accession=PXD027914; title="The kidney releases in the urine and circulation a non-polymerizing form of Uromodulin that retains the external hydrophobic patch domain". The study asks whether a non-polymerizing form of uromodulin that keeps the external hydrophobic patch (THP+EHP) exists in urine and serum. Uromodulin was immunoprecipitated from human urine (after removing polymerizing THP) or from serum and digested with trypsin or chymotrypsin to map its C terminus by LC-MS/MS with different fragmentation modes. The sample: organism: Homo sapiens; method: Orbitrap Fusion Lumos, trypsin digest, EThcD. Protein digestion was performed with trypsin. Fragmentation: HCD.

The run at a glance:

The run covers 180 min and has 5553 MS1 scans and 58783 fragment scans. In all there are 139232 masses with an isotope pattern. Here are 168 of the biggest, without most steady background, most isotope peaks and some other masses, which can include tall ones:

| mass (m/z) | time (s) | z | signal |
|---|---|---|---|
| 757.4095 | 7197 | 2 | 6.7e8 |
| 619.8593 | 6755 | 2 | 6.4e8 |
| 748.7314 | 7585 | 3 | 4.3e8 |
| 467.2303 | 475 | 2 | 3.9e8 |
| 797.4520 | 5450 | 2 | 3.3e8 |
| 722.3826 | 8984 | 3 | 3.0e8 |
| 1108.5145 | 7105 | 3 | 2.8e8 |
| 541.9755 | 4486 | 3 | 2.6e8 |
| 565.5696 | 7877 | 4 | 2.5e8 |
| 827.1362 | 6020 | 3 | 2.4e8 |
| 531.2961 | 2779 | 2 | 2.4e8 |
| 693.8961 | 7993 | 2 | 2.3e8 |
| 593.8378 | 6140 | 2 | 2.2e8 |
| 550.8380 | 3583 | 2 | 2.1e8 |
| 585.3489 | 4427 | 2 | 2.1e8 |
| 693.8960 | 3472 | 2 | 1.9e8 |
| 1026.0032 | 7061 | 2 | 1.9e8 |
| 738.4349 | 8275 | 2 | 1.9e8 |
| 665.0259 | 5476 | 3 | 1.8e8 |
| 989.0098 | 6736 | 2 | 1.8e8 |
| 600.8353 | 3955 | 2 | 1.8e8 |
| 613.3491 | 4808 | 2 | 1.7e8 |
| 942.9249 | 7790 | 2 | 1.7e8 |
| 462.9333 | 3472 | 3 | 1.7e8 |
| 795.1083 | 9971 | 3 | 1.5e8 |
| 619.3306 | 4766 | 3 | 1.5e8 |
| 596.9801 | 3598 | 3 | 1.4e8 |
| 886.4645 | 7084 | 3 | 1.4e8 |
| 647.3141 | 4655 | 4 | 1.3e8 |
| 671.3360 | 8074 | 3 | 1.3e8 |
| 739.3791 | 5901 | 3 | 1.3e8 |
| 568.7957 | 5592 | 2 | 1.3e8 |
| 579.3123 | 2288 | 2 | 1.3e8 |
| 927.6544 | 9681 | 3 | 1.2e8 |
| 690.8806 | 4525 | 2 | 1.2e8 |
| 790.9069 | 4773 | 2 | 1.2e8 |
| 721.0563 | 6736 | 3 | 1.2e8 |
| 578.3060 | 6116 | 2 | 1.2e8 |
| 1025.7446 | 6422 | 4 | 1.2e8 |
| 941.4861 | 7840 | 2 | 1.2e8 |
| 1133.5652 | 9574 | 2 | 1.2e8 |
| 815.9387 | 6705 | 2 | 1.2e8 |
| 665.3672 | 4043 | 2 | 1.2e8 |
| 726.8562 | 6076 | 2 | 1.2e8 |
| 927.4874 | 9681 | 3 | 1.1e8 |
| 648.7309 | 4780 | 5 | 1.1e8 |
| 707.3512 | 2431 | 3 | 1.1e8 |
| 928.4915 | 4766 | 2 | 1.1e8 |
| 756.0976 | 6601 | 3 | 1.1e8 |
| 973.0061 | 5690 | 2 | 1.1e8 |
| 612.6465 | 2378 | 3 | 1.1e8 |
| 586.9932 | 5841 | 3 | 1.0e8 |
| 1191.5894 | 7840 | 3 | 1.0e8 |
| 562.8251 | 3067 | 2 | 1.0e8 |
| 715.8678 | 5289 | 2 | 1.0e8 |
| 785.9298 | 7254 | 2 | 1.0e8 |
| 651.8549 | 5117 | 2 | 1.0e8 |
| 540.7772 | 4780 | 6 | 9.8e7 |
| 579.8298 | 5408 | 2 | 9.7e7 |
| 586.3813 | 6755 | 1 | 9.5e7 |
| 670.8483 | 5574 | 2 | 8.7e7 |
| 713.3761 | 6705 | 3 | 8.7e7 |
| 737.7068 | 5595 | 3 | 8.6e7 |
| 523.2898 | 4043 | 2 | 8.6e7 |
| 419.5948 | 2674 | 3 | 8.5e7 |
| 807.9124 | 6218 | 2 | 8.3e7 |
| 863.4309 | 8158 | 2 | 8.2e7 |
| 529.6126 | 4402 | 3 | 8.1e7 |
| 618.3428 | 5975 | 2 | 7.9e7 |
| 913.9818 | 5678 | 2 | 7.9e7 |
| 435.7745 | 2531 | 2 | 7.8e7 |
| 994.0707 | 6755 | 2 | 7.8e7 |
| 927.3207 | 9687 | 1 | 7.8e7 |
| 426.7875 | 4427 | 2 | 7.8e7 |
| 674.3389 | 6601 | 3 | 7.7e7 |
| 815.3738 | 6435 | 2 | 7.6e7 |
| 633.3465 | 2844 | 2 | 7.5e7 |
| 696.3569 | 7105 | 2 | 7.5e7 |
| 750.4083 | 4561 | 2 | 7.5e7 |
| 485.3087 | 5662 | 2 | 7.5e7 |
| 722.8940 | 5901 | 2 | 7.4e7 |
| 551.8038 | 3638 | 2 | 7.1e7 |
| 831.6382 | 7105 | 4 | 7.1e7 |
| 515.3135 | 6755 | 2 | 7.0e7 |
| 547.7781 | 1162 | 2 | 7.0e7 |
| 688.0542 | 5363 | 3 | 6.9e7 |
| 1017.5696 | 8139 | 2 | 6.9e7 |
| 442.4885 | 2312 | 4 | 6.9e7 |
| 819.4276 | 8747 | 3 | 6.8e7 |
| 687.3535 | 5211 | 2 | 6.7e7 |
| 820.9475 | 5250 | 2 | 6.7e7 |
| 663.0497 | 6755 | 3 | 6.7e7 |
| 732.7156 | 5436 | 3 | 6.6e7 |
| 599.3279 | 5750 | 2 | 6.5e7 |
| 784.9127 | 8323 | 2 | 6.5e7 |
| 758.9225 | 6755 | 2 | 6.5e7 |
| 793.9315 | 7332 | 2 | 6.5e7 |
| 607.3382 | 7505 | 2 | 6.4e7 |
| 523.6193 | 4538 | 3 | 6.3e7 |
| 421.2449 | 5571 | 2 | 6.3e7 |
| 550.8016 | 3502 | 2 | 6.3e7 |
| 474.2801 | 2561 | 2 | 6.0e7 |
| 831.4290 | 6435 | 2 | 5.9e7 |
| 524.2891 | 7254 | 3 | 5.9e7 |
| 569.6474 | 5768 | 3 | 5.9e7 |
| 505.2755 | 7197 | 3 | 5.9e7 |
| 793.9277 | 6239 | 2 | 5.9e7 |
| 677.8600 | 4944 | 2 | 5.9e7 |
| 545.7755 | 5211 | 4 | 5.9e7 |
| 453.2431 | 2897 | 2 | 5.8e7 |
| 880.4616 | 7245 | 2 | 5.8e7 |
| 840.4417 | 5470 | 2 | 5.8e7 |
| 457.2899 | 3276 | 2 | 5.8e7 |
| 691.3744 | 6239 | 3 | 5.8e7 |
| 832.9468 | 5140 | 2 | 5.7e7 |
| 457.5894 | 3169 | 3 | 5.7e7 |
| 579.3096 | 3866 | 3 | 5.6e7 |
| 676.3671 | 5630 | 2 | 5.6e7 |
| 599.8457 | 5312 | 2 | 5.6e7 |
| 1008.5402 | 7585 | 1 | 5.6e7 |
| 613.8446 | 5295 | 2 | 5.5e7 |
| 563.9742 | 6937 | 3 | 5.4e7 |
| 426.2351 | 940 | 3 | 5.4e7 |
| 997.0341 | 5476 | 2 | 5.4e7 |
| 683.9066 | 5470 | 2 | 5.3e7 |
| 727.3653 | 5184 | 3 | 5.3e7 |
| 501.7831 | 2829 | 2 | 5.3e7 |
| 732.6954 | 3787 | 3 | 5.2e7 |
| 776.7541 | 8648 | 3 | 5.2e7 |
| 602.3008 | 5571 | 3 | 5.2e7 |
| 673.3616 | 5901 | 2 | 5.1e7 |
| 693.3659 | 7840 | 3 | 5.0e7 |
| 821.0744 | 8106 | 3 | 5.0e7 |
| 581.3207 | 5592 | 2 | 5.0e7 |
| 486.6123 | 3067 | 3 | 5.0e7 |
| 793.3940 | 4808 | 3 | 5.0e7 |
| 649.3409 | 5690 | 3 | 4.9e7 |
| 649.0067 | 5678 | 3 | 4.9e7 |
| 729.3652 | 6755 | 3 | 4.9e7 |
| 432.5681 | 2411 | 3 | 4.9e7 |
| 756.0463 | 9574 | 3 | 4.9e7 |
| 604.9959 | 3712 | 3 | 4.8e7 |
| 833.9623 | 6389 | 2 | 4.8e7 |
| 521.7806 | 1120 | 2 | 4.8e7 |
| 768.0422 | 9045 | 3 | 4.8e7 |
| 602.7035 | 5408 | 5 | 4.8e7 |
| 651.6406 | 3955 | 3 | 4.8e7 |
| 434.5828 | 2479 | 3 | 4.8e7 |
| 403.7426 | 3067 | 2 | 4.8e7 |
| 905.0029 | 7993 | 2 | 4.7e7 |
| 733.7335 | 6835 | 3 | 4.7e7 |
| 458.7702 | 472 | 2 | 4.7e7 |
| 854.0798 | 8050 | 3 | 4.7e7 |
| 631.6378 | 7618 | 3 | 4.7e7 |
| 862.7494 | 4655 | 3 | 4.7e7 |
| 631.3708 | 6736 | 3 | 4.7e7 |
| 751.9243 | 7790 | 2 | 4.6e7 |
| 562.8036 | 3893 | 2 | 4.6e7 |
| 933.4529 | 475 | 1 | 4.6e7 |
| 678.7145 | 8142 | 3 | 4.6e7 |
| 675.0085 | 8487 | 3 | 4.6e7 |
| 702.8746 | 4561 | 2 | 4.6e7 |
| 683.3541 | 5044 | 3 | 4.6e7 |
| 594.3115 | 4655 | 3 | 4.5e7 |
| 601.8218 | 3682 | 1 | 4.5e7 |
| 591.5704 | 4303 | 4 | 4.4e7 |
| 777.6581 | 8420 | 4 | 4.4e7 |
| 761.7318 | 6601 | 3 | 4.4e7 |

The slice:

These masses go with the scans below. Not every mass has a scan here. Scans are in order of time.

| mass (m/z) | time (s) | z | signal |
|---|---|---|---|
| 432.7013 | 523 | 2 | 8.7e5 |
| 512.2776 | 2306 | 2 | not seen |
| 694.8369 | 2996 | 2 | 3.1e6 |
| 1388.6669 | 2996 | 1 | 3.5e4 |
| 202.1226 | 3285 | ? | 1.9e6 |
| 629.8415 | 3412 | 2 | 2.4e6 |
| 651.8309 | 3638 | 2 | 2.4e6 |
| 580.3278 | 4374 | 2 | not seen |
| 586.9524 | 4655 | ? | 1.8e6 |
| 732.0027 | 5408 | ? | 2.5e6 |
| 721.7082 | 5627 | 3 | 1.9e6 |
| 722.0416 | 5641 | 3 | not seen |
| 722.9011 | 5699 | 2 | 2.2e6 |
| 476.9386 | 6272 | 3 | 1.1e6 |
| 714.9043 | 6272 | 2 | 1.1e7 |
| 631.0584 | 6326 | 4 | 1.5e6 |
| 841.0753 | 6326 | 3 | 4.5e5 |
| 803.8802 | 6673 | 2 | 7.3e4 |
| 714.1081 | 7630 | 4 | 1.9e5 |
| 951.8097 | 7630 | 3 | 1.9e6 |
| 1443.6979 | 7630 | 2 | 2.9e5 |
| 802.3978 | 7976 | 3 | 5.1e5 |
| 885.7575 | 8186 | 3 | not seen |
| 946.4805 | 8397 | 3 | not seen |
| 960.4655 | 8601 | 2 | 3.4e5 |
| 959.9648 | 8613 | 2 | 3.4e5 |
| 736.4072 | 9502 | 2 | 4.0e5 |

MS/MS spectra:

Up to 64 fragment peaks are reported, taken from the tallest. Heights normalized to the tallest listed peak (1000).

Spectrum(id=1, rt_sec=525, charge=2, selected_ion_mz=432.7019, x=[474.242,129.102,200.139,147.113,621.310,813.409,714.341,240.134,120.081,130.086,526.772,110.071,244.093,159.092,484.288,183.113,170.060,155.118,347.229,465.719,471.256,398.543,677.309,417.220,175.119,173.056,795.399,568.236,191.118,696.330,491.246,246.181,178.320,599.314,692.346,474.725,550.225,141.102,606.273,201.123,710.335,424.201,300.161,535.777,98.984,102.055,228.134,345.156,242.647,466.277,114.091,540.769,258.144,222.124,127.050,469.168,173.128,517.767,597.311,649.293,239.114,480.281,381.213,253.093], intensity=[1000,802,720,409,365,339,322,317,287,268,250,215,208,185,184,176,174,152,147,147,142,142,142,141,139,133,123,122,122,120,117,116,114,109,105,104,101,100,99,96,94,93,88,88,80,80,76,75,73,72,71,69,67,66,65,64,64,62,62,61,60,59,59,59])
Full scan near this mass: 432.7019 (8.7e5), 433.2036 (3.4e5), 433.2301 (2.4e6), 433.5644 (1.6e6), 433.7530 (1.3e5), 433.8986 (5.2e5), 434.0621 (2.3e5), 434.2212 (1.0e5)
Assignment: GDAFGGGQR 99%
Fragment assignments:
- 120.081: F immonium
- 173.056: b2
- 175.119: y1
- 244.093: b3
- 417.220: y4
- 474.242: y5
- 621.310: y6
- 692.346: y7

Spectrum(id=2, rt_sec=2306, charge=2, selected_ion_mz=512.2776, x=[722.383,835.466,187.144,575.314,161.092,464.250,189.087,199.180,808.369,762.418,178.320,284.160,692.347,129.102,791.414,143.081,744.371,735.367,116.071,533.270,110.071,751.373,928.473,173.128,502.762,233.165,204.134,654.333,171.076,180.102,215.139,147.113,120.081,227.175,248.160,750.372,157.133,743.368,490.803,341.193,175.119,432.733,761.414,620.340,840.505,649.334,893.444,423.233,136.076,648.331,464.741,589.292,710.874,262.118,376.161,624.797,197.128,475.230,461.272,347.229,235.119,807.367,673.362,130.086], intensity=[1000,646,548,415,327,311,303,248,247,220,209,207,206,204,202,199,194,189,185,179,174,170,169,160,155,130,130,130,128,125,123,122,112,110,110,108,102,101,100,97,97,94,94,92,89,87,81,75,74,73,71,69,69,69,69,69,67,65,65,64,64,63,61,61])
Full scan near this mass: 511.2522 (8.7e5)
Assignment: STLFNNVTK 99%
Fragment assignments:
- 120.081: F immonium
- 129.102: y1-H2O
- 130.086: y1-NH3
- 147.113: y1
- 161.092: a2
- 171.076: b2-H2O
- 189.087: b2
- 248.160: y2
- 284.160: b3-H2O
- 347.229: y3
- 376.161: int. FNN
- 461.272: y4
- 475.230: int. FNNV
- 575.314: y5
- 722.383: y6
- 835.466: y7

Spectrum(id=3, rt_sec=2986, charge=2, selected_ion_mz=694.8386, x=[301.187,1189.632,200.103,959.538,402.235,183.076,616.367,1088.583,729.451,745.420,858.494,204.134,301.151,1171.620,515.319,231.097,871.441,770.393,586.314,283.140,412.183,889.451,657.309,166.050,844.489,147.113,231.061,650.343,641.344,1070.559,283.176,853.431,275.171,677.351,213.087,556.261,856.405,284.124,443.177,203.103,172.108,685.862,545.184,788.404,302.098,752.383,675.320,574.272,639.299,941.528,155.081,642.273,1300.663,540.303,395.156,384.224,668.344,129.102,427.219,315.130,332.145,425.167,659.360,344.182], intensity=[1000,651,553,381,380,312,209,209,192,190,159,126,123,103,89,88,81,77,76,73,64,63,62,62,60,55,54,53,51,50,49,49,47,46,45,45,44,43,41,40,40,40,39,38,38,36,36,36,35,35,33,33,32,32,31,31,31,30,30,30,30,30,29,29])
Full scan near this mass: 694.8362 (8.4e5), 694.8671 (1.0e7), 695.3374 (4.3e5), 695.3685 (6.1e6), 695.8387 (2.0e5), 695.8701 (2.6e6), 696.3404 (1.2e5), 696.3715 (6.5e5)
Assignment: DDAQDVGSVNIAGK 85%
Fragment assignments:
- 129.102: y1-H2O
- 147.113: y1
- 204.134: y2
- 231.061: b2
- 275.171: y3
- 302.098: b3
- 545.184: b5
- 745.420: y8
- 844.489: y9

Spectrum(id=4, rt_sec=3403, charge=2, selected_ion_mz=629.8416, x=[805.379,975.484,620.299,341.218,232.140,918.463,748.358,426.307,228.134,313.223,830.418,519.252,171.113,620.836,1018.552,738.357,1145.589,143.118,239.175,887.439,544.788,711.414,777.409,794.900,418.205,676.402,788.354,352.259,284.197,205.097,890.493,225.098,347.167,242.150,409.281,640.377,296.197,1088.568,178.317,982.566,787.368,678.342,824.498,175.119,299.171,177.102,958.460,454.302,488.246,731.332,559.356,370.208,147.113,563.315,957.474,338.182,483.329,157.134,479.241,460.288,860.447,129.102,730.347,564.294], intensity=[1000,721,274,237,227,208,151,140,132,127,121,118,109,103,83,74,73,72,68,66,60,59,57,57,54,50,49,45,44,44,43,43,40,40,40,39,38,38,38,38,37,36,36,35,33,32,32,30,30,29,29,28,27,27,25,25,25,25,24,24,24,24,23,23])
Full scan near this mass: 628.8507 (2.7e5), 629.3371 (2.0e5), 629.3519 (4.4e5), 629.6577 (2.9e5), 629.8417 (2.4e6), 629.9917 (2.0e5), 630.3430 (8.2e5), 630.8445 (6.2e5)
Assignment: LGIGLGQTTADGR 75%; else IGIGLGQTTADGR 25%
These differ only by I and L, which have the same mass.
Fragment assignments (first sequence):
- 143.118: a2
- 171.113: b2
- 175.119: y1
- 228.134: int. GIG
- 232.140: y2
- 284.197: b3
- 299.171: int. LGQ
- 313.223: a4
- 341.218: b4
- 347.167: y3
- 418.205: y4
- 426.307: a5
- 454.302: b5
- 479.241: y10-H2O++
- 488.246: y10++
- 519.252: y5
- 544.788: y11++
- 564.294: y12-H2O++
- 620.299: y6
- 620.836: precursor-H2O++
- 730.347: y7-H2O
- 731.332: y7-NH3
- 748.358: y7
- 787.368: y8-H2O
- 788.354: y8-NH3
- 805.379: y8
- 918.463: y9
- 957.474: y10-H2O
- 958.460: y10-NH3
- 975.484: y10
- 1088.568: y11
- 1145.589: y12
Further peaks fit a co-eluting peptide: LQQLVDSTLSR (2+), giving b2 242.150, b3 370.208, y5 563.315, y6 678.342, y7 777.409, y8 890.493, y9 1018.552

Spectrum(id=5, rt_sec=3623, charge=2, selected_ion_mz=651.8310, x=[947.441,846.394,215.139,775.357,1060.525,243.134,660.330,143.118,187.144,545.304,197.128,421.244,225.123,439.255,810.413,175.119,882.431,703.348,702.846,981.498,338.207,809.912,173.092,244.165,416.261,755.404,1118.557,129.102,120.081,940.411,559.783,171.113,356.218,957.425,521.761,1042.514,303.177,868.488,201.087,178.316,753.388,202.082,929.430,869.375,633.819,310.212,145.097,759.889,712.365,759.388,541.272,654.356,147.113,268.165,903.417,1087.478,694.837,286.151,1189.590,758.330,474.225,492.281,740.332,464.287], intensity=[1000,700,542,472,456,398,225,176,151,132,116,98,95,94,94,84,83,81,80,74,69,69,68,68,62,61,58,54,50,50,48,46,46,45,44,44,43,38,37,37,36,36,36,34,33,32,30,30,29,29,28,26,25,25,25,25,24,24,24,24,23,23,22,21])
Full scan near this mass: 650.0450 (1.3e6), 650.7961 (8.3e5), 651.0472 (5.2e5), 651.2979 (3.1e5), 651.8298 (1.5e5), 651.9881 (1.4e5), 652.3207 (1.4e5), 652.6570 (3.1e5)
Assignment: ELLTADDELQR 99%
Fragment assignments:
- 145.097: int. TA-CO
- 173.092: int. TA
- 175.119: y1
- 215.139: a2
- 225.123: b2-H2O
- 243.134: b2
- 286.151: y2-NH3
- 303.177: y2
- 338.207: b3-H2O
- 356.218: b3
- 416.261: y3
- 439.255: b4-H2O
- 474.225: y8++
- 521.761: y9-H2O++
- 545.304: y4
- 660.330: y5
- 758.330: y6-NH3
- 775.357: y6
- 846.394: y7
- 929.430: y8-H2O
- 947.441: y8
- 1042.514: y9-H2O
- 1060.525: y9

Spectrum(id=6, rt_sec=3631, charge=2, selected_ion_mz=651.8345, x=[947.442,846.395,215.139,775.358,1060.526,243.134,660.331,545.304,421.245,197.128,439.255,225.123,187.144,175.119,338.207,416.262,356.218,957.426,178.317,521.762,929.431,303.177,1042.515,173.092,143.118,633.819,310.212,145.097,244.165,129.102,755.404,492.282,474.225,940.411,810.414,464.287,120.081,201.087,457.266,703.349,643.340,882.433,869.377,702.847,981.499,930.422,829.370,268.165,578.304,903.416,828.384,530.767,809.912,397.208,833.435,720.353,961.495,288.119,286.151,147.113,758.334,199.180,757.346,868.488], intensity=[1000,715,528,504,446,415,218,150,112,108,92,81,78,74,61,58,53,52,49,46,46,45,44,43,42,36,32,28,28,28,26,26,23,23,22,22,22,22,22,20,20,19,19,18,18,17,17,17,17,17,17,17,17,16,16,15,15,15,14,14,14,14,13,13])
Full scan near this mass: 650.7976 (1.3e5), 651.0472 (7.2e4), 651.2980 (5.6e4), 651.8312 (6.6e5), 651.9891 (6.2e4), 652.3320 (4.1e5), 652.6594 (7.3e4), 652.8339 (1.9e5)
The same precursor as scan 5 and at about the same time. The peaks in common include that scan's y3, y4, y5, y6, y7, y8, y8++ and y9.
Assignment: ELLTADDELQR 90%
Fragment assignments:
- 145.097: int. TA-CO
- 173.092: int. TA
- 175.119: y1
- 215.139: a2
- 225.123: b2-H2O
- 243.134: b2
- 286.151: y2-NH3
- 288.119: int. TAD
- 303.177: y2
- 338.207: b3-H2O
- 356.218: b3
- 416.262: y3
- 439.255: b4-H2O
- 457.266: b4
- 474.225: y8++
- 521.762: y9-H2O++
- 530.767: y9++
- 545.304: y4
- 578.304: y10-H2O++
- 660.331: y5
- 757.346: y6-H2O
- 758.334: y6-NH3
- 775.358: y6
- 828.384: y7-H2O
- 829.370: y7-NH3
- 846.395: y7
- 929.431: y8-H2O
- 930.422: y8-NH3
- 947.442: y8
- 1042.515: y9-H2O
- 1060.526: y9

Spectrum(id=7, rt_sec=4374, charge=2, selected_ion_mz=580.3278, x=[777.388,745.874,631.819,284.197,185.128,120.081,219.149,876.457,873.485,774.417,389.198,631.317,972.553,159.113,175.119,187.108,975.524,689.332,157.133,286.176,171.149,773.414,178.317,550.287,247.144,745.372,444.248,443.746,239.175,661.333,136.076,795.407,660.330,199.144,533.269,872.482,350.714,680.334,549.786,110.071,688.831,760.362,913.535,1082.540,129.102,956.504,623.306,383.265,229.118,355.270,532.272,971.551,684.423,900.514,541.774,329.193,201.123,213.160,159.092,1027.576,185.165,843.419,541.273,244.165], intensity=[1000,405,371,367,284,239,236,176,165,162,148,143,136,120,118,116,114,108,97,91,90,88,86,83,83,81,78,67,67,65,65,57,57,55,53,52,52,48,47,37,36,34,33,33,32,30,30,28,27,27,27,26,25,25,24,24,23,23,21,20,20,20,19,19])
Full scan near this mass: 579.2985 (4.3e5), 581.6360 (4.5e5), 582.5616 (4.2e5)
Assignment: ALVVPFTQER 99%
Fragment assignments:
- 120.081: F immonium
- 157.133: a2
- 171.149: int. VV-CO
- 175.119: y1
- 185.128: b2
- 185.165: int. LV-CO
- 199.144: int. VV
- 213.160: int. LV
- 284.197: b3
- 355.270: a4
- 383.265: b4
- 389.198: y6++
- 533.269: y4
- 680.334: y5
- 760.362: y6-NH3
- 777.388: y6
- 876.457: y7
- 975.524: y8

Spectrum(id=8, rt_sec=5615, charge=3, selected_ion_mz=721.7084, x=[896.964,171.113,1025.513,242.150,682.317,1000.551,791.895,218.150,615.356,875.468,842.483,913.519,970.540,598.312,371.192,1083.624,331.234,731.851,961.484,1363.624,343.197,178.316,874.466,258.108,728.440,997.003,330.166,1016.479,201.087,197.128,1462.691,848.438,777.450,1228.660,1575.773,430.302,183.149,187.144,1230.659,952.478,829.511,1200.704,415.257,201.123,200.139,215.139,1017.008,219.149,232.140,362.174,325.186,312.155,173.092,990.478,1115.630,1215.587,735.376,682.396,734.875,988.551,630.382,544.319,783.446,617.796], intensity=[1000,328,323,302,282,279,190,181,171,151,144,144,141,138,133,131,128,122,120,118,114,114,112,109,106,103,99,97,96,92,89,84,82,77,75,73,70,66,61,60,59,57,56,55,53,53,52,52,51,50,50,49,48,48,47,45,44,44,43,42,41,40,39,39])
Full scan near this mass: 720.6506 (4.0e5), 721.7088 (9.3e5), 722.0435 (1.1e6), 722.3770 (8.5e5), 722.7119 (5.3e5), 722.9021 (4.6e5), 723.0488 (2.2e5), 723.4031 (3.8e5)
Assignment: LGAEPINYREQDFAEVIAK 99%
Fragment assignments:
- 171.113: b2
- 173.092: int. AE-CO
- 200.139: y2-H2O
- 201.087: int. AE
- 201.123: y2-NH3
- 218.150: y2
- 242.150: b3
- 258.108: int. EQ
- 325.186: int. PIN
- 331.234: y3
- 343.197: a4
- 371.192: b4
- 430.302: y4
- 630.382: y6
- 734.875: y12++
- 735.376: y12++ M+1
- 777.450: y7
- 791.895: y13++
- 848.438: y14++
- 874.466: y8-H2O
- 896.964: y15++
- 952.478: y16-H2O++
- 961.484: y16++
- 997.003: y17++
- 1017.008: y18-NH3++
- 1025.513: y18++

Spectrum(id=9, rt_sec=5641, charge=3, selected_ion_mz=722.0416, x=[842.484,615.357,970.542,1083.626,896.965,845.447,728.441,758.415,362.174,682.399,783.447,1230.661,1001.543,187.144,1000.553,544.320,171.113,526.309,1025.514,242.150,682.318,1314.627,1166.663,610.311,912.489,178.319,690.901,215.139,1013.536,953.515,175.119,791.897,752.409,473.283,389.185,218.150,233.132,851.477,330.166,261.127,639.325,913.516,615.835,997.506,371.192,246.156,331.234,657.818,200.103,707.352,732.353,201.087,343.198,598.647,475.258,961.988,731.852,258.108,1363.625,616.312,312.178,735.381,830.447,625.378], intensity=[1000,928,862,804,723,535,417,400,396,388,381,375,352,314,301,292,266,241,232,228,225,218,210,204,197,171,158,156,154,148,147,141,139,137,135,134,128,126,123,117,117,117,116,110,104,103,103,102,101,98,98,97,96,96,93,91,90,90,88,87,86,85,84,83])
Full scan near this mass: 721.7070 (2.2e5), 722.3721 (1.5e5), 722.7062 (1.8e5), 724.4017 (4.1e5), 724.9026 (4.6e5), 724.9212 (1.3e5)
Assignment: APANWVLVNGETETGVTLHR 90%
Fragment assignments:
- 175.119: y1
- 312.178: y2
- 526.309: y4
- 625.378: y5
- 639.325: b6
- 682.399: y6
- 735.381: b7-NH3
- 752.409: b7
- 783.447: y7
- 851.477: b8
- 896.965: y16-H2O++
- 912.489: y8
- 1013.536: y9

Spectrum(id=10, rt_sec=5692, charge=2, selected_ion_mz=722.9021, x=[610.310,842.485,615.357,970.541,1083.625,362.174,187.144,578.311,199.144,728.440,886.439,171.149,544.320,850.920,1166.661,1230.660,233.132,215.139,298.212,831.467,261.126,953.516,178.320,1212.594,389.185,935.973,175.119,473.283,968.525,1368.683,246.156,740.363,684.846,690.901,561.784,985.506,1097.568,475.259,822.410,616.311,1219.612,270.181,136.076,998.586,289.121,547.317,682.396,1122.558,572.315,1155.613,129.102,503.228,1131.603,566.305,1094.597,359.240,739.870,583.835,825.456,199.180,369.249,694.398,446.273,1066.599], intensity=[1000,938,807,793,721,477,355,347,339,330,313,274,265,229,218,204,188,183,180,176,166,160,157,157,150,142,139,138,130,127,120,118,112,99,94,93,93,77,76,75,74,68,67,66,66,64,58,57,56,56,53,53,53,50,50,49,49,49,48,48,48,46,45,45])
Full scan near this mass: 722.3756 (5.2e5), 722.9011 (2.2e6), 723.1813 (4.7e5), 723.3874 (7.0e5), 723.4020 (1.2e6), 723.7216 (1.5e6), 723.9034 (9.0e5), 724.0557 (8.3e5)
Assignment: TIM[Oxidation]LQNIAANIAR 99%
Fragment assignments:
- 175.119: y1
- 187.144: a2
- 215.139: b2
- 233.132: int. IM[Oxidation]-CO
- 246.156: y2
- 261.126: int. IM[Oxidation]
- 359.240: y3
- 362.174: b3
- 389.185: int. M[Oxidation]LQ
- 473.283: y4
- 475.259: b4
- 503.228: int. M[Oxidation]LQN
- 544.320: y5
- 615.357: y6
- 690.901: precursor-CH4SO++
- 728.440: y7
- 825.456: y8-NH3
- 842.485: y8
- 953.516: y9-NH3
- 970.541: y9
- 1066.599: y10-NH3
- 1083.625: y10
- 1166.661: y11-CH4SO
- 1230.660: y11
Further peaks fit a co-eluting peptide: VVVVAGFQGVDEHGNITTLGR (3+), giving b2 199.144, b3 298.212, y4 446.273, y5 547.317, y8 831.467, y9 968.525, y10 1097.568, y11 1212.594, y13 1368.683

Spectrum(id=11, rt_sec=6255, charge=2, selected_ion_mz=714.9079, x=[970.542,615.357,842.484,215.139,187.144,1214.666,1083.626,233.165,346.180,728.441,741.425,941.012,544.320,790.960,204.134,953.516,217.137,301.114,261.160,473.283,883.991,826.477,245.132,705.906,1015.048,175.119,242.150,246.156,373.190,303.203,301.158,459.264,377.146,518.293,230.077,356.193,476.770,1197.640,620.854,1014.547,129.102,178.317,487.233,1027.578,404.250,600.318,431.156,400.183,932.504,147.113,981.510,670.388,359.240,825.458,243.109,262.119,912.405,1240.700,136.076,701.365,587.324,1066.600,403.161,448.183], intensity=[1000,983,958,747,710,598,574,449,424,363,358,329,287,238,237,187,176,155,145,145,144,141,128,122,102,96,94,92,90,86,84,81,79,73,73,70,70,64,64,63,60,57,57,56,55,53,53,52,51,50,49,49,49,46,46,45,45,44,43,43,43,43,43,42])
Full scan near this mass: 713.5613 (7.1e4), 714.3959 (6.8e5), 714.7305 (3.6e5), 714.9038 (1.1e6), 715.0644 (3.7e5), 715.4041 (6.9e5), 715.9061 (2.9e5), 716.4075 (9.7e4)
Relative to scan 10, this peptide measures about 15.99 Da lighter. Recurring here: that scan's y3, y4, y5, y6, y7, y8, y9 and y10. Shifted by that mass: that scan's b3 to 346.180, b4 to 459.264, y11 to 1214.666.
Assignment: TIMLQNIAANIAR 90%
Fragment assignments:
- 175.119: y1
- 187.144: a2
- 215.139: b2
- 217.137: int. IM-CO
- 242.150: int. LQ
- 243.109: int. QN
- 245.132: int. IM
- 246.156: y2
- 346.180: b3
- 356.193: int. LQN
- 359.240: y3
- 373.190: int. MLQ
- 459.264: b4
- 473.283: y4
- 487.233: int. MLQN
- 544.320: y5
- 587.324: b5
- 615.357: y6
- 701.365: b6
- 728.441: y7
- 825.458: y8-NH3
- 842.484: y8
- 953.516: y9-NH3
- 970.542: y9
- 1066.600: y10-NH3
- 1083.626: y10
- 1197.640: y11-NH3
- 1214.666: y11

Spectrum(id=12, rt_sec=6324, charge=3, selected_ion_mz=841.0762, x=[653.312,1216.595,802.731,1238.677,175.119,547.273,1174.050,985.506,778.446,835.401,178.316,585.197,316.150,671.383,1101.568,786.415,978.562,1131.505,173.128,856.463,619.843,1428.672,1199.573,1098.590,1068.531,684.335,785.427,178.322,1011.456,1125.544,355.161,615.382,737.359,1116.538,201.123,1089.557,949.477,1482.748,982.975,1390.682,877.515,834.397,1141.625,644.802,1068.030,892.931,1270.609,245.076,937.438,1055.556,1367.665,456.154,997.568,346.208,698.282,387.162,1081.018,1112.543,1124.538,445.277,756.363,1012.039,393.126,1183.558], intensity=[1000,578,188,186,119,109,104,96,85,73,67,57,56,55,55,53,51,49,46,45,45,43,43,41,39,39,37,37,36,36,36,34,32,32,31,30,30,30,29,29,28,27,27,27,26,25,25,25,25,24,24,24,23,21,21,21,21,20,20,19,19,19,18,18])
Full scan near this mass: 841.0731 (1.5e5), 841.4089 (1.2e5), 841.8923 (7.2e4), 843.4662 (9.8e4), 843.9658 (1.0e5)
Assignment: DRDGLAQVVFDPDRAESFAAADR 99%
Fragment assignments:
- 175.119: y1
- 387.162: b3
- 547.273: y10++
- 644.802: y12-NH3++
- 653.312: y12++
- 737.359: y7
- 756.363: b7
- 802.731: y22+++
- 835.401: precursor-NH3+++
- 892.931: b16++
- 937.438: y9
- 982.975: y18++
- 1068.030: y20++
- 1068.531: y20++ M+1
- 1081.018: b20++
- 1101.568: b10
- 1116.538: b21++
- 1125.544: y21++
- 1174.050: b22++
- 1199.573: b11-NH3
- 1216.595: b11
- 1428.672: b13

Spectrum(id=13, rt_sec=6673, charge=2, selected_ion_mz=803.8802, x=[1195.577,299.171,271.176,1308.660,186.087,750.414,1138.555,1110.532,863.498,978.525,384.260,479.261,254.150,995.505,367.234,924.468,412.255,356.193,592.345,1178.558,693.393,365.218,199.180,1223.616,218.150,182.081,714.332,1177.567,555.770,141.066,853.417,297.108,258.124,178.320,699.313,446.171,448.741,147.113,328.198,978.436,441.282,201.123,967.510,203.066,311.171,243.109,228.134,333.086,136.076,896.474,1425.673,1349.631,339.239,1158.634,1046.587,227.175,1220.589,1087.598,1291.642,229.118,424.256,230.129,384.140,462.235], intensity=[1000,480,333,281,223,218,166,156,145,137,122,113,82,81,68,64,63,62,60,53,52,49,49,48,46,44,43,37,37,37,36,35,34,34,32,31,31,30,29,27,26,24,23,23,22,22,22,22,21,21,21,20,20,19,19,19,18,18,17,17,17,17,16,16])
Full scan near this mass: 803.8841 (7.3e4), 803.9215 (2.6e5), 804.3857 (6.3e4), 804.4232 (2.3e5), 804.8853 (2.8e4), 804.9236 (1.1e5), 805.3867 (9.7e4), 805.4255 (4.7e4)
Assignment: AWEGRNPLADLSDY 90%
Fragment assignments:
- 136.076: Y immonium
- 182.081: y1
- 230.129: a2
- 258.124: b2
- 297.108: y2
- 384.140: y3
- 555.770: b10++
- 714.332: b6
- 896.474: a8
- 924.468: b8
- 967.510: a9
- 995.505: b9
- 1110.532: b10
- 1220.589: y11
- 1223.616: b11
- 1349.631: y12
- 1425.673: b13
Further peaks fit a co-eluting peptide: GGALIGC[Carbamidomethyl]DLGTLNFAK (2+), giving y1 147.113, b3 186.087, y2 218.150, b4 299.171, y3 365.218, b5 412.255, y4 479.261, y5 592.345, y6 693.393, y7 750.414, y8 863.498, y9 978.525, y10 1138.555, y11 1195.577, y12 1308.660

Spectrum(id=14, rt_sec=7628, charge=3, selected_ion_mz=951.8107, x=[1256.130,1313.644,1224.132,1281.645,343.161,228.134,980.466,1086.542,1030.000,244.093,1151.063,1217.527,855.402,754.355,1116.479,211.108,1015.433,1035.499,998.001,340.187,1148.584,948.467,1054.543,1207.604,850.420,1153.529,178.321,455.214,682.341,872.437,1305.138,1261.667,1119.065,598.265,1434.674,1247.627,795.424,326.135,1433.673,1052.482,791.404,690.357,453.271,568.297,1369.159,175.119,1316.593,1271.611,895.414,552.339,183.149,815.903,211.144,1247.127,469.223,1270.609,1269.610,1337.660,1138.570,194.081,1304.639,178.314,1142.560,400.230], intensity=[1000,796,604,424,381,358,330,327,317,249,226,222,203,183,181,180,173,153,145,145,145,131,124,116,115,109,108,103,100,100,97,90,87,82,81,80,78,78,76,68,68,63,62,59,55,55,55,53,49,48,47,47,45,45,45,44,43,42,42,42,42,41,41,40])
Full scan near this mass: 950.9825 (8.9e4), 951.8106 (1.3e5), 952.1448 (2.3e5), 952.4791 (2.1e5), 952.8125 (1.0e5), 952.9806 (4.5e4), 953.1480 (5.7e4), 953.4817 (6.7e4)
Assignment: VQDPLEIVGLRDTTVTTC[Carbamidomethyl]TGVEM[Oxidation]FR 99%
Fragment assignments:
- 175.119: y1
- 183.149: int. PL-CO
- 211.108: b2-NH3
- 211.144: int. PL
- 228.134: b2
- 244.093: int. QD
- 326.135: b3-NH3
- 340.187: int. PLE
- 343.161: b3
- 453.271: int. PLEI
- 455.214: int. DPLE
- 469.223: y3
- 552.339: int. PLEIV
- 598.265: y4
- 682.341: b6
- 690.357: y6-CH4SO
- 754.355: y6
- 791.404: y7-CH4SO
- 795.424: b7
- 855.402: y7
- 895.414: y15++
- 948.467: y17-CH4SO++
- 980.466: y17++
- 998.001: y18-CH4SO++
- 1015.433: y8
- 1030.000: y18++
- 1052.482: y9-CH4SO
- 1054.543: y19-CH4SO++
- 1086.542: y19++
- 1116.479: y9
- 1119.065: y20-CH4SO++
- 1142.560: y20-NH3++
- 1151.063: y20++
- 1153.529: y10-CH4SO
- 1207.604: y21++
- 1217.527: y10
- 1224.132: y22-CH4SO++
- 1247.127: y22-H2O++
- 1247.627: y22-NH3++
- 1256.130: y22++
- 1281.645: y23-CH4SO++
- 1304.639: y23-H2O++
- 1305.138: y23-NH3++
- 1313.644: y23++
- 1316.593: y11
- 1369.159: y24-NH3++

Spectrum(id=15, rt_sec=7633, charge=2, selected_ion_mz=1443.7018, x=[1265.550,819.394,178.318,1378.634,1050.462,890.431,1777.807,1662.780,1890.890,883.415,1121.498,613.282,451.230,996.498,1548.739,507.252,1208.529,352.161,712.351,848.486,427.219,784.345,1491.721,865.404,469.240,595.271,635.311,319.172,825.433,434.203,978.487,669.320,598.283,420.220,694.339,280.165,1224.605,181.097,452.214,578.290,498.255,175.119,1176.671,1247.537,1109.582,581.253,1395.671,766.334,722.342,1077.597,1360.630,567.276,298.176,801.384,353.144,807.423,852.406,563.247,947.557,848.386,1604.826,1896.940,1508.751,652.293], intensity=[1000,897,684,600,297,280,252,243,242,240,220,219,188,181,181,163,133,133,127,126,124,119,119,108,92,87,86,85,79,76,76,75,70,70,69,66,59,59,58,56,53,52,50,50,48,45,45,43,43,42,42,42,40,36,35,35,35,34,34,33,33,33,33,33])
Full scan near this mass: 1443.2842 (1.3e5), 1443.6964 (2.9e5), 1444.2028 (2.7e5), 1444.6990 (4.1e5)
Assignment: GNPTVEADVLLDNGIIGSAC[Carbamidomethyl]APSGASTGSR 99%
Fragment assignments:
- 175.119: y1
- 280.165: int. PTV-H2O
- 298.176: int. PTV
- 319.172: y3
- 352.161: b4-H2O
- 353.144: b4-NH3
- 420.220: y4
- 427.219: int. PTVE
- 451.230: b5-H2O
- 452.214: b5-NH3
- 469.240: b5
- 498.255: int. PTVEA
- 507.252: y5
- 578.290: y6
- 581.253: b6-NH3
- 598.283: b6
- 613.282: int. PTVEAD
- 635.311: y7
- 652.293: b7-NH3
- 669.320: b7
- 722.342: y8
- 766.334: b8-H2O
- 784.345: b8
- 801.384: y9-H2O
- 819.394: y9
- 865.404: b9-H2O
- 883.415: b9
- 890.431: y10
- 978.487: b10-H2O
- 996.498: b10
- 1050.462: y11
- 1109.582: b11
- 1121.498: y12
- 1208.529: y13
- 1224.605: b12
- 1247.537: y14-H2O
- 1265.550: y14
- 1360.630: y15-H2O
- 1378.634: y15
- 1395.671: b14
- 1491.721: y16
- 1508.751: b15
- 1548.739: y17
- 1604.826: b16-NH3
- 1662.780: y18
- 1777.807: y19
- 1890.890: y20

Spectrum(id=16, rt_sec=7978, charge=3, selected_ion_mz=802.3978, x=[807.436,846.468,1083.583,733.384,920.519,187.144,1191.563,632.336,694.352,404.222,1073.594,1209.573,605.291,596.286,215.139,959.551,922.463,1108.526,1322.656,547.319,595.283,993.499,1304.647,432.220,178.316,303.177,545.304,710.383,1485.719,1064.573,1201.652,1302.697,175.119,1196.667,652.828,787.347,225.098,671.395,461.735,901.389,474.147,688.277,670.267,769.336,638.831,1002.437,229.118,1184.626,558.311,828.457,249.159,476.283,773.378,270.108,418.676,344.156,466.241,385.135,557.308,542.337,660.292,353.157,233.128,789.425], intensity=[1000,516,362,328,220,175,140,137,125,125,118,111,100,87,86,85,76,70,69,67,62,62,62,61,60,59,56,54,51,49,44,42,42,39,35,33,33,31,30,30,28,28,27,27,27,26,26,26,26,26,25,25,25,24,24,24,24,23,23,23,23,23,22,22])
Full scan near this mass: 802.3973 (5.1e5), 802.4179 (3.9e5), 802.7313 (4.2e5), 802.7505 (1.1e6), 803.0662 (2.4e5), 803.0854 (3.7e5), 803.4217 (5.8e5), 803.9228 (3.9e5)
Assignment: TLNDDEVNTTTQNILTSLEQR 99%
Fragment assignments:
- 175.119: y1
- 187.144: a2
- 215.139: b2
- 303.177: y2
- 344.156: int. TQN
- 432.220: y3
- 474.147: int. NDDE
- 545.304: y4
- 632.336: y5
- 670.267: b6-H2O
- 688.277: b6
- 733.384: y6
- 769.336: b7-H2O
- 787.347: b7
- 828.457: y7-H2O
- 846.468: y7
- 901.389: b8
- 959.551: y8
- 1002.437: b9
- 1073.594: y9
- 1184.626: y10-NH3
- 1201.652: y10
- 1302.697: y11
Further peaks fit a co-eluting peptide: SHQLEVLDADTLYLPYATSLR (3+), giving b2 225.098, b3 353.157, b4 466.241, y4 476.283, y5 547.319, b5 595.283, b6 694.352, y6 710.383, b7 807.436, y8 920.519, b8 922.463, b9 993.499, y9 1083.583, b10 1108.526, y10 1196.667, b11 1209.573, b12 1322.656, b13 1485.719

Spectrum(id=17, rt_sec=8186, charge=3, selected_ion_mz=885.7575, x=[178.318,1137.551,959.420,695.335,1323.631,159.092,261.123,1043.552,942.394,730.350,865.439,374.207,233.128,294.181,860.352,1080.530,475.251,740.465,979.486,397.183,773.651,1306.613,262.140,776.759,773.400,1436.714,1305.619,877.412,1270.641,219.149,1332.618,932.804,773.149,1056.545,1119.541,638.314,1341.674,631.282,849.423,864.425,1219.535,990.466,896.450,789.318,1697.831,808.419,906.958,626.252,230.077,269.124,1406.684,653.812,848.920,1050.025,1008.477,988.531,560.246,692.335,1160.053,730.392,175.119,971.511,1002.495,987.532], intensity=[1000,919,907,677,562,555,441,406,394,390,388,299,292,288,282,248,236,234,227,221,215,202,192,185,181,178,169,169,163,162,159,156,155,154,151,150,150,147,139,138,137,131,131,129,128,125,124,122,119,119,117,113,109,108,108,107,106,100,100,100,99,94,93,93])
Assignment: NDPGNQYAVPYLWGTNGIGYNVDK 99%
Fragment assignments:
- 159.092: W immonium
- 230.077: b2
- 233.128: int. PY-CO
- 261.123: int. PY
- 262.140: y2
- 269.124: int. PGN
- 374.207: int. PYL
- 397.183: int. PGNQ
- 475.251: y4
- 560.246: int. PGNQY
- 626.252: b6
- 631.282: int. PGNQYA
- 638.314: y5
- 653.812: y12-NH3++
- 695.335: y6
- 789.318: b7
- 808.419: y7
- 848.920: y15++
- 849.423: y15++ M+1
- 860.352: b8
- 865.439: y8
- 942.394: b9-NH3
- 959.420: b9
- 979.486: y9
- 1080.530: y10
- 1119.541: y11-H2O
- 1137.551: y11
- 1219.535: b11
- 1305.619: y12-H2O
- 1306.613: y12-NH3
- 1323.631: y12
- 1332.618: b12
- 1436.714: y13

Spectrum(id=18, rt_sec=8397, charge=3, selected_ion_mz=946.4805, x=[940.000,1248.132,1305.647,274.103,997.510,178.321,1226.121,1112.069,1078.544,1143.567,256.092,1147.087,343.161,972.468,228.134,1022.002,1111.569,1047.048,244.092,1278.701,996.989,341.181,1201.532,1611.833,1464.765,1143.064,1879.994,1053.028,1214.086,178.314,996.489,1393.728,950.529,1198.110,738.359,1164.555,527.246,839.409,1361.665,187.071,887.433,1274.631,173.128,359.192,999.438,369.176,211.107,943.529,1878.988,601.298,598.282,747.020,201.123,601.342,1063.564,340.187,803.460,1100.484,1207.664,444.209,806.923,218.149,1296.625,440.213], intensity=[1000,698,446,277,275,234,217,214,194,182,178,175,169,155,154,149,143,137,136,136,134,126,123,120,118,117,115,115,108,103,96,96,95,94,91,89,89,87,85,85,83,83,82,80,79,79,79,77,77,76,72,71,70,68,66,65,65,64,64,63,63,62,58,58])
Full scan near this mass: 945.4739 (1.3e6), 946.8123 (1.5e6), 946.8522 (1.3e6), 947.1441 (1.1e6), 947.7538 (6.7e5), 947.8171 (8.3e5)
Compared with scan 14, this peptide measures about 15.99 Da lighter. Recurring here: that scan's b2 and b3. Moved by the same mass: that scan's y6 to 738.359, y7 to 839.409, y8 to 999.438, y9 to 1100.484, y10 to 1201.532.
Assignment: VQDPLEIVGLRDTTVTTC[Carbamidomethyl]TGVEMFR 99%
Fragment assignments:
- 211.107: b2-NH3
- 228.134: b2
- 340.187: int. PLE
- 343.161: b3
- 440.213: b4
- 738.359: y6
- 839.409: y7
- 972.468: y17++
- 999.438: y8
- 1022.002: y18++
- 1078.544: y19++
- 1100.484: y9
- 1143.064: y20++
- 1143.567: y20++ M+1
- 1201.532: y10
- 1248.132: y22++
- 1305.647: y23++

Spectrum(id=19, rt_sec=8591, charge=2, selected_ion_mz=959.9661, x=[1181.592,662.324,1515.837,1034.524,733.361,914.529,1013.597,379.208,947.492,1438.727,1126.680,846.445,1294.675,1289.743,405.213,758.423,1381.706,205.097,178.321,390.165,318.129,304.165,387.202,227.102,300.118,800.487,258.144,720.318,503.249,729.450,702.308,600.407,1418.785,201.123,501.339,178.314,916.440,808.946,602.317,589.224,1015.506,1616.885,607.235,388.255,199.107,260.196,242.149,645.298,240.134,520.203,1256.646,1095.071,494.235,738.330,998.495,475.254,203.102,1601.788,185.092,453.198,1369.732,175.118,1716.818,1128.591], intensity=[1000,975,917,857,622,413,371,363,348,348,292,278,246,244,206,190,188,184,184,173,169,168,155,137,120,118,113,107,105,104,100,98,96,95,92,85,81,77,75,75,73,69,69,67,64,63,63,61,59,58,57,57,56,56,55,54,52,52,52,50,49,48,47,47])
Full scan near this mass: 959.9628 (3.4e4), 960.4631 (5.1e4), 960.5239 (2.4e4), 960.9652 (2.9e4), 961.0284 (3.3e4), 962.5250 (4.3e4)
Assignment: TTDYGSLFSTLAPADFGR 50%; else TTDYGSLFSTIAPADFGR 50%
These differ only by I and L, which have the same mass.
Fragment assignments (first sequence):
- 175.118: y1
- 185.092: b2-H2O
- 201.123: int. SL
- 203.102: b2
- 240.134: int. APA
- 258.144: int. GSL
- 300.118: b3-H2O
- 318.129: b3
- 379.208: y3
- 494.235: y4
- 520.203: b5-H2O
- 607.235: b6-H2O
- 645.298: y6-NH3
- 662.324: y6
- 720.318: b7-H2O
- 733.361: y7
- 738.330: b7
- 846.445: y8
- 947.492: y9
- 1034.524: y10
- 1181.592: y11
- 1294.675: y12
- 1381.706: y13
- 1438.727: y14
- 1601.788: y15
- 1716.818: y16
Further peaks fit a co-eluting peptide: FGVTPEYLVNAEVLQIK (2+), giving b2 205.097, y2 260.196, b3 304.165, y3 388.255, b4 405.213, y4 501.339, y5 600.407, y6 729.450, y7 800.487, y8 914.529, y9 1013.597, y10 1126.680, y11 1289.743, y12 1418.785, y13 1515.837, y14 1616.885

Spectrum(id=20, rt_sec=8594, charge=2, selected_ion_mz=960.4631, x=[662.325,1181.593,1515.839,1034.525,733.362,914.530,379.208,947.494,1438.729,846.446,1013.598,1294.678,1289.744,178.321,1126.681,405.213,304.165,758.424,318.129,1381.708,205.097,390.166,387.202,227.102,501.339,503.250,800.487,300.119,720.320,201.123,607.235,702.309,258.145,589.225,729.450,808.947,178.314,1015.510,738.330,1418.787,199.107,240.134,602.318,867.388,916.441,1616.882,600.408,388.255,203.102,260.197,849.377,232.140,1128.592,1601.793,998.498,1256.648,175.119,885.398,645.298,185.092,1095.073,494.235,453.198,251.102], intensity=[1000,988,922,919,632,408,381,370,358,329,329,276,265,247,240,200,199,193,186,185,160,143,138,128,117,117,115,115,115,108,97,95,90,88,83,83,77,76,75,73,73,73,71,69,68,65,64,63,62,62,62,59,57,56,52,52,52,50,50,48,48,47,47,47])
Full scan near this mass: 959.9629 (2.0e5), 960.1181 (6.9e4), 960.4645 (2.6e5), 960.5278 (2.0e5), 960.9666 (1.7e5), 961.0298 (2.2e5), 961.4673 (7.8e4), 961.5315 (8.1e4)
Assignment: TTDYGSLFSTLAPADFGR selected as M+1 50%; else TTDYGSLFSTIAPADFGR selected as M+1 50%
These differ only by I and L, which have the same mass.
Fragment assignments (first sequence):
- 175.119: y1
- 185.092: b2-H2O
- 201.123: int. SL
- 203.102: b2
- 205.097: int. FG
- 232.140: y2
- 240.134: int. APA
- 258.145: int. GSL
- 300.119: b3-H2O
- 318.129: b3
- 379.208: y3
- 405.213: int. GSLF
- 494.235: y4
- 607.235: b6-H2O
- 645.298: y6-NH3
- 662.325: y6
- 720.320: b7-H2O
- 733.362: y7
- 738.330: b7
- 846.446: y8
- 867.388: b8-H2O
- 885.398: b8
- 947.494: y9
- 1034.525: y10
- 1181.593: y11
- 1294.678: y12
- 1381.708: y13
- 1438.729: y14
- 1601.793: y15

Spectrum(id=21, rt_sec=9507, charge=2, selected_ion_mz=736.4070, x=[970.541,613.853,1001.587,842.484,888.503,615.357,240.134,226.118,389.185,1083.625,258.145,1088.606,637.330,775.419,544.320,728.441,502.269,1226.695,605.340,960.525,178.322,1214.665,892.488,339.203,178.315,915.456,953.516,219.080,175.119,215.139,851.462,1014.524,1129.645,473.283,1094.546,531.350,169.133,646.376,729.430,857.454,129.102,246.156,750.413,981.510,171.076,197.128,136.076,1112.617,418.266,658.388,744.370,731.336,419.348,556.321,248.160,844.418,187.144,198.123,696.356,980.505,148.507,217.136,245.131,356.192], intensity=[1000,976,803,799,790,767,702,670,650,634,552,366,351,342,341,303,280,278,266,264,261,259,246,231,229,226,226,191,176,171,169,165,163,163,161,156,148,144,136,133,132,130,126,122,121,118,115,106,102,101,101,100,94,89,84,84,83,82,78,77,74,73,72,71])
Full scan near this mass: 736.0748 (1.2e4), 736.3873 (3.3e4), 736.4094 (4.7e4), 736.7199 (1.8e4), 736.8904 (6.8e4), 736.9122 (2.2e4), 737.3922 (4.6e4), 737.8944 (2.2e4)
Relative to scan 11, the neutral mass is about 43.00 Da heavier. Recurring here: that scan's y4, y5, y6, y7, y8, y9, y10 and y11. Shifted by that mass: scan 11's b2 to 258.145, b3 to 389.185, b4 to 502.269, b6 to 744.370.
Assignment: [Carbamyl]-TIMLQNIAANIAR 85%
Fragment assignments:
- 175.119: y1
- 217.136: int. IM-CO
- 240.134: b2-H2O
- 245.131: int. IM
- 246.156: y2
- 258.145: b2
- 356.192: int. LQN
- 389.185: b3
- 473.283: y4
- 502.269: b4
- 544.320: y5
- 615.357: y6
- 728.441: y7
- 744.370: b6
- 842.484: y8
- 857.454: b7
- 953.516: y9-NH3
- 970.541: y9
- 981.510: b9-H2O
- 1083.625: y10
- 1214.665: y11

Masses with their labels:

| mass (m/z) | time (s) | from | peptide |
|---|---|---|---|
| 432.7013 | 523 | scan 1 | GDAFGGGQR |
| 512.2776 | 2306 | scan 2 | STLFNNVTK |
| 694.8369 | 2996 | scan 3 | DDAQDVGSVNIAGK |
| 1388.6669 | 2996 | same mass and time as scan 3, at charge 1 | DDAQDVGSVNIAGK |
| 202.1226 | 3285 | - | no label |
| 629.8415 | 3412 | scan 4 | LGIGLGQTTADGR (I or L uncertain) |
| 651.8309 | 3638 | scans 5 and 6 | ELLTADDELQR |
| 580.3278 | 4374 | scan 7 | ALVVPFTQER |
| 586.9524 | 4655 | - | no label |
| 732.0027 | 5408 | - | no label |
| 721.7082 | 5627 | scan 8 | LGAEPINYREQDFAEVIAK |
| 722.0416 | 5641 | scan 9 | APANWVLVNGETETGVTLHR |
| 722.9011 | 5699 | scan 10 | TIM[Oxidation]LQNIAANIAR |
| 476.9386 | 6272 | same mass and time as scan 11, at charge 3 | TIMLQNIAANIAR |
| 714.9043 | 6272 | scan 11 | TIMLQNIAANIAR |
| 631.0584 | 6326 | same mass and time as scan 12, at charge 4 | DRDGLAQVVFDPDRAESFAAADR |
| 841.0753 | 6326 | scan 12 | DRDGLAQVVFDPDRAESFAAADR |
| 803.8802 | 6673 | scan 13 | AWEGRNPLADLSDY |
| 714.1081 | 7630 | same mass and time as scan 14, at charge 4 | VQDPLEIVGLRDTTVTTC[Carbamidomethyl]TGVEM[Oxidation]FR |
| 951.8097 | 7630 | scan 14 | VQDPLEIVGLRDTTVTTC[Carbamidomethyl]TGVEM[Oxidation]FR |
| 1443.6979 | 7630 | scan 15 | GNPTVEADVLLDNGIIGSAC[Carbamidomethyl]APSGASTGSR |
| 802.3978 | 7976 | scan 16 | TLNDDEVNTTTQNILTSLEQR |
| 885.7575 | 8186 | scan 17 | NDPGNQYAVPYLWGTNGIGYNVDK |
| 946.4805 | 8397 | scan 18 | VQDPLEIVGLRDTTVTTC[Carbamidomethyl]TGVEMFR |
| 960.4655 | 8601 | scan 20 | TTDYGSLFSTLAPADFGR selected as M+1 (I or L uncertain) |
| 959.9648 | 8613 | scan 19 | TTDYGSLFSTLAPADFGR (I or L uncertain) |
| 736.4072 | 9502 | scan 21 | [Carbamyl]-TIMLQNIAANIAR |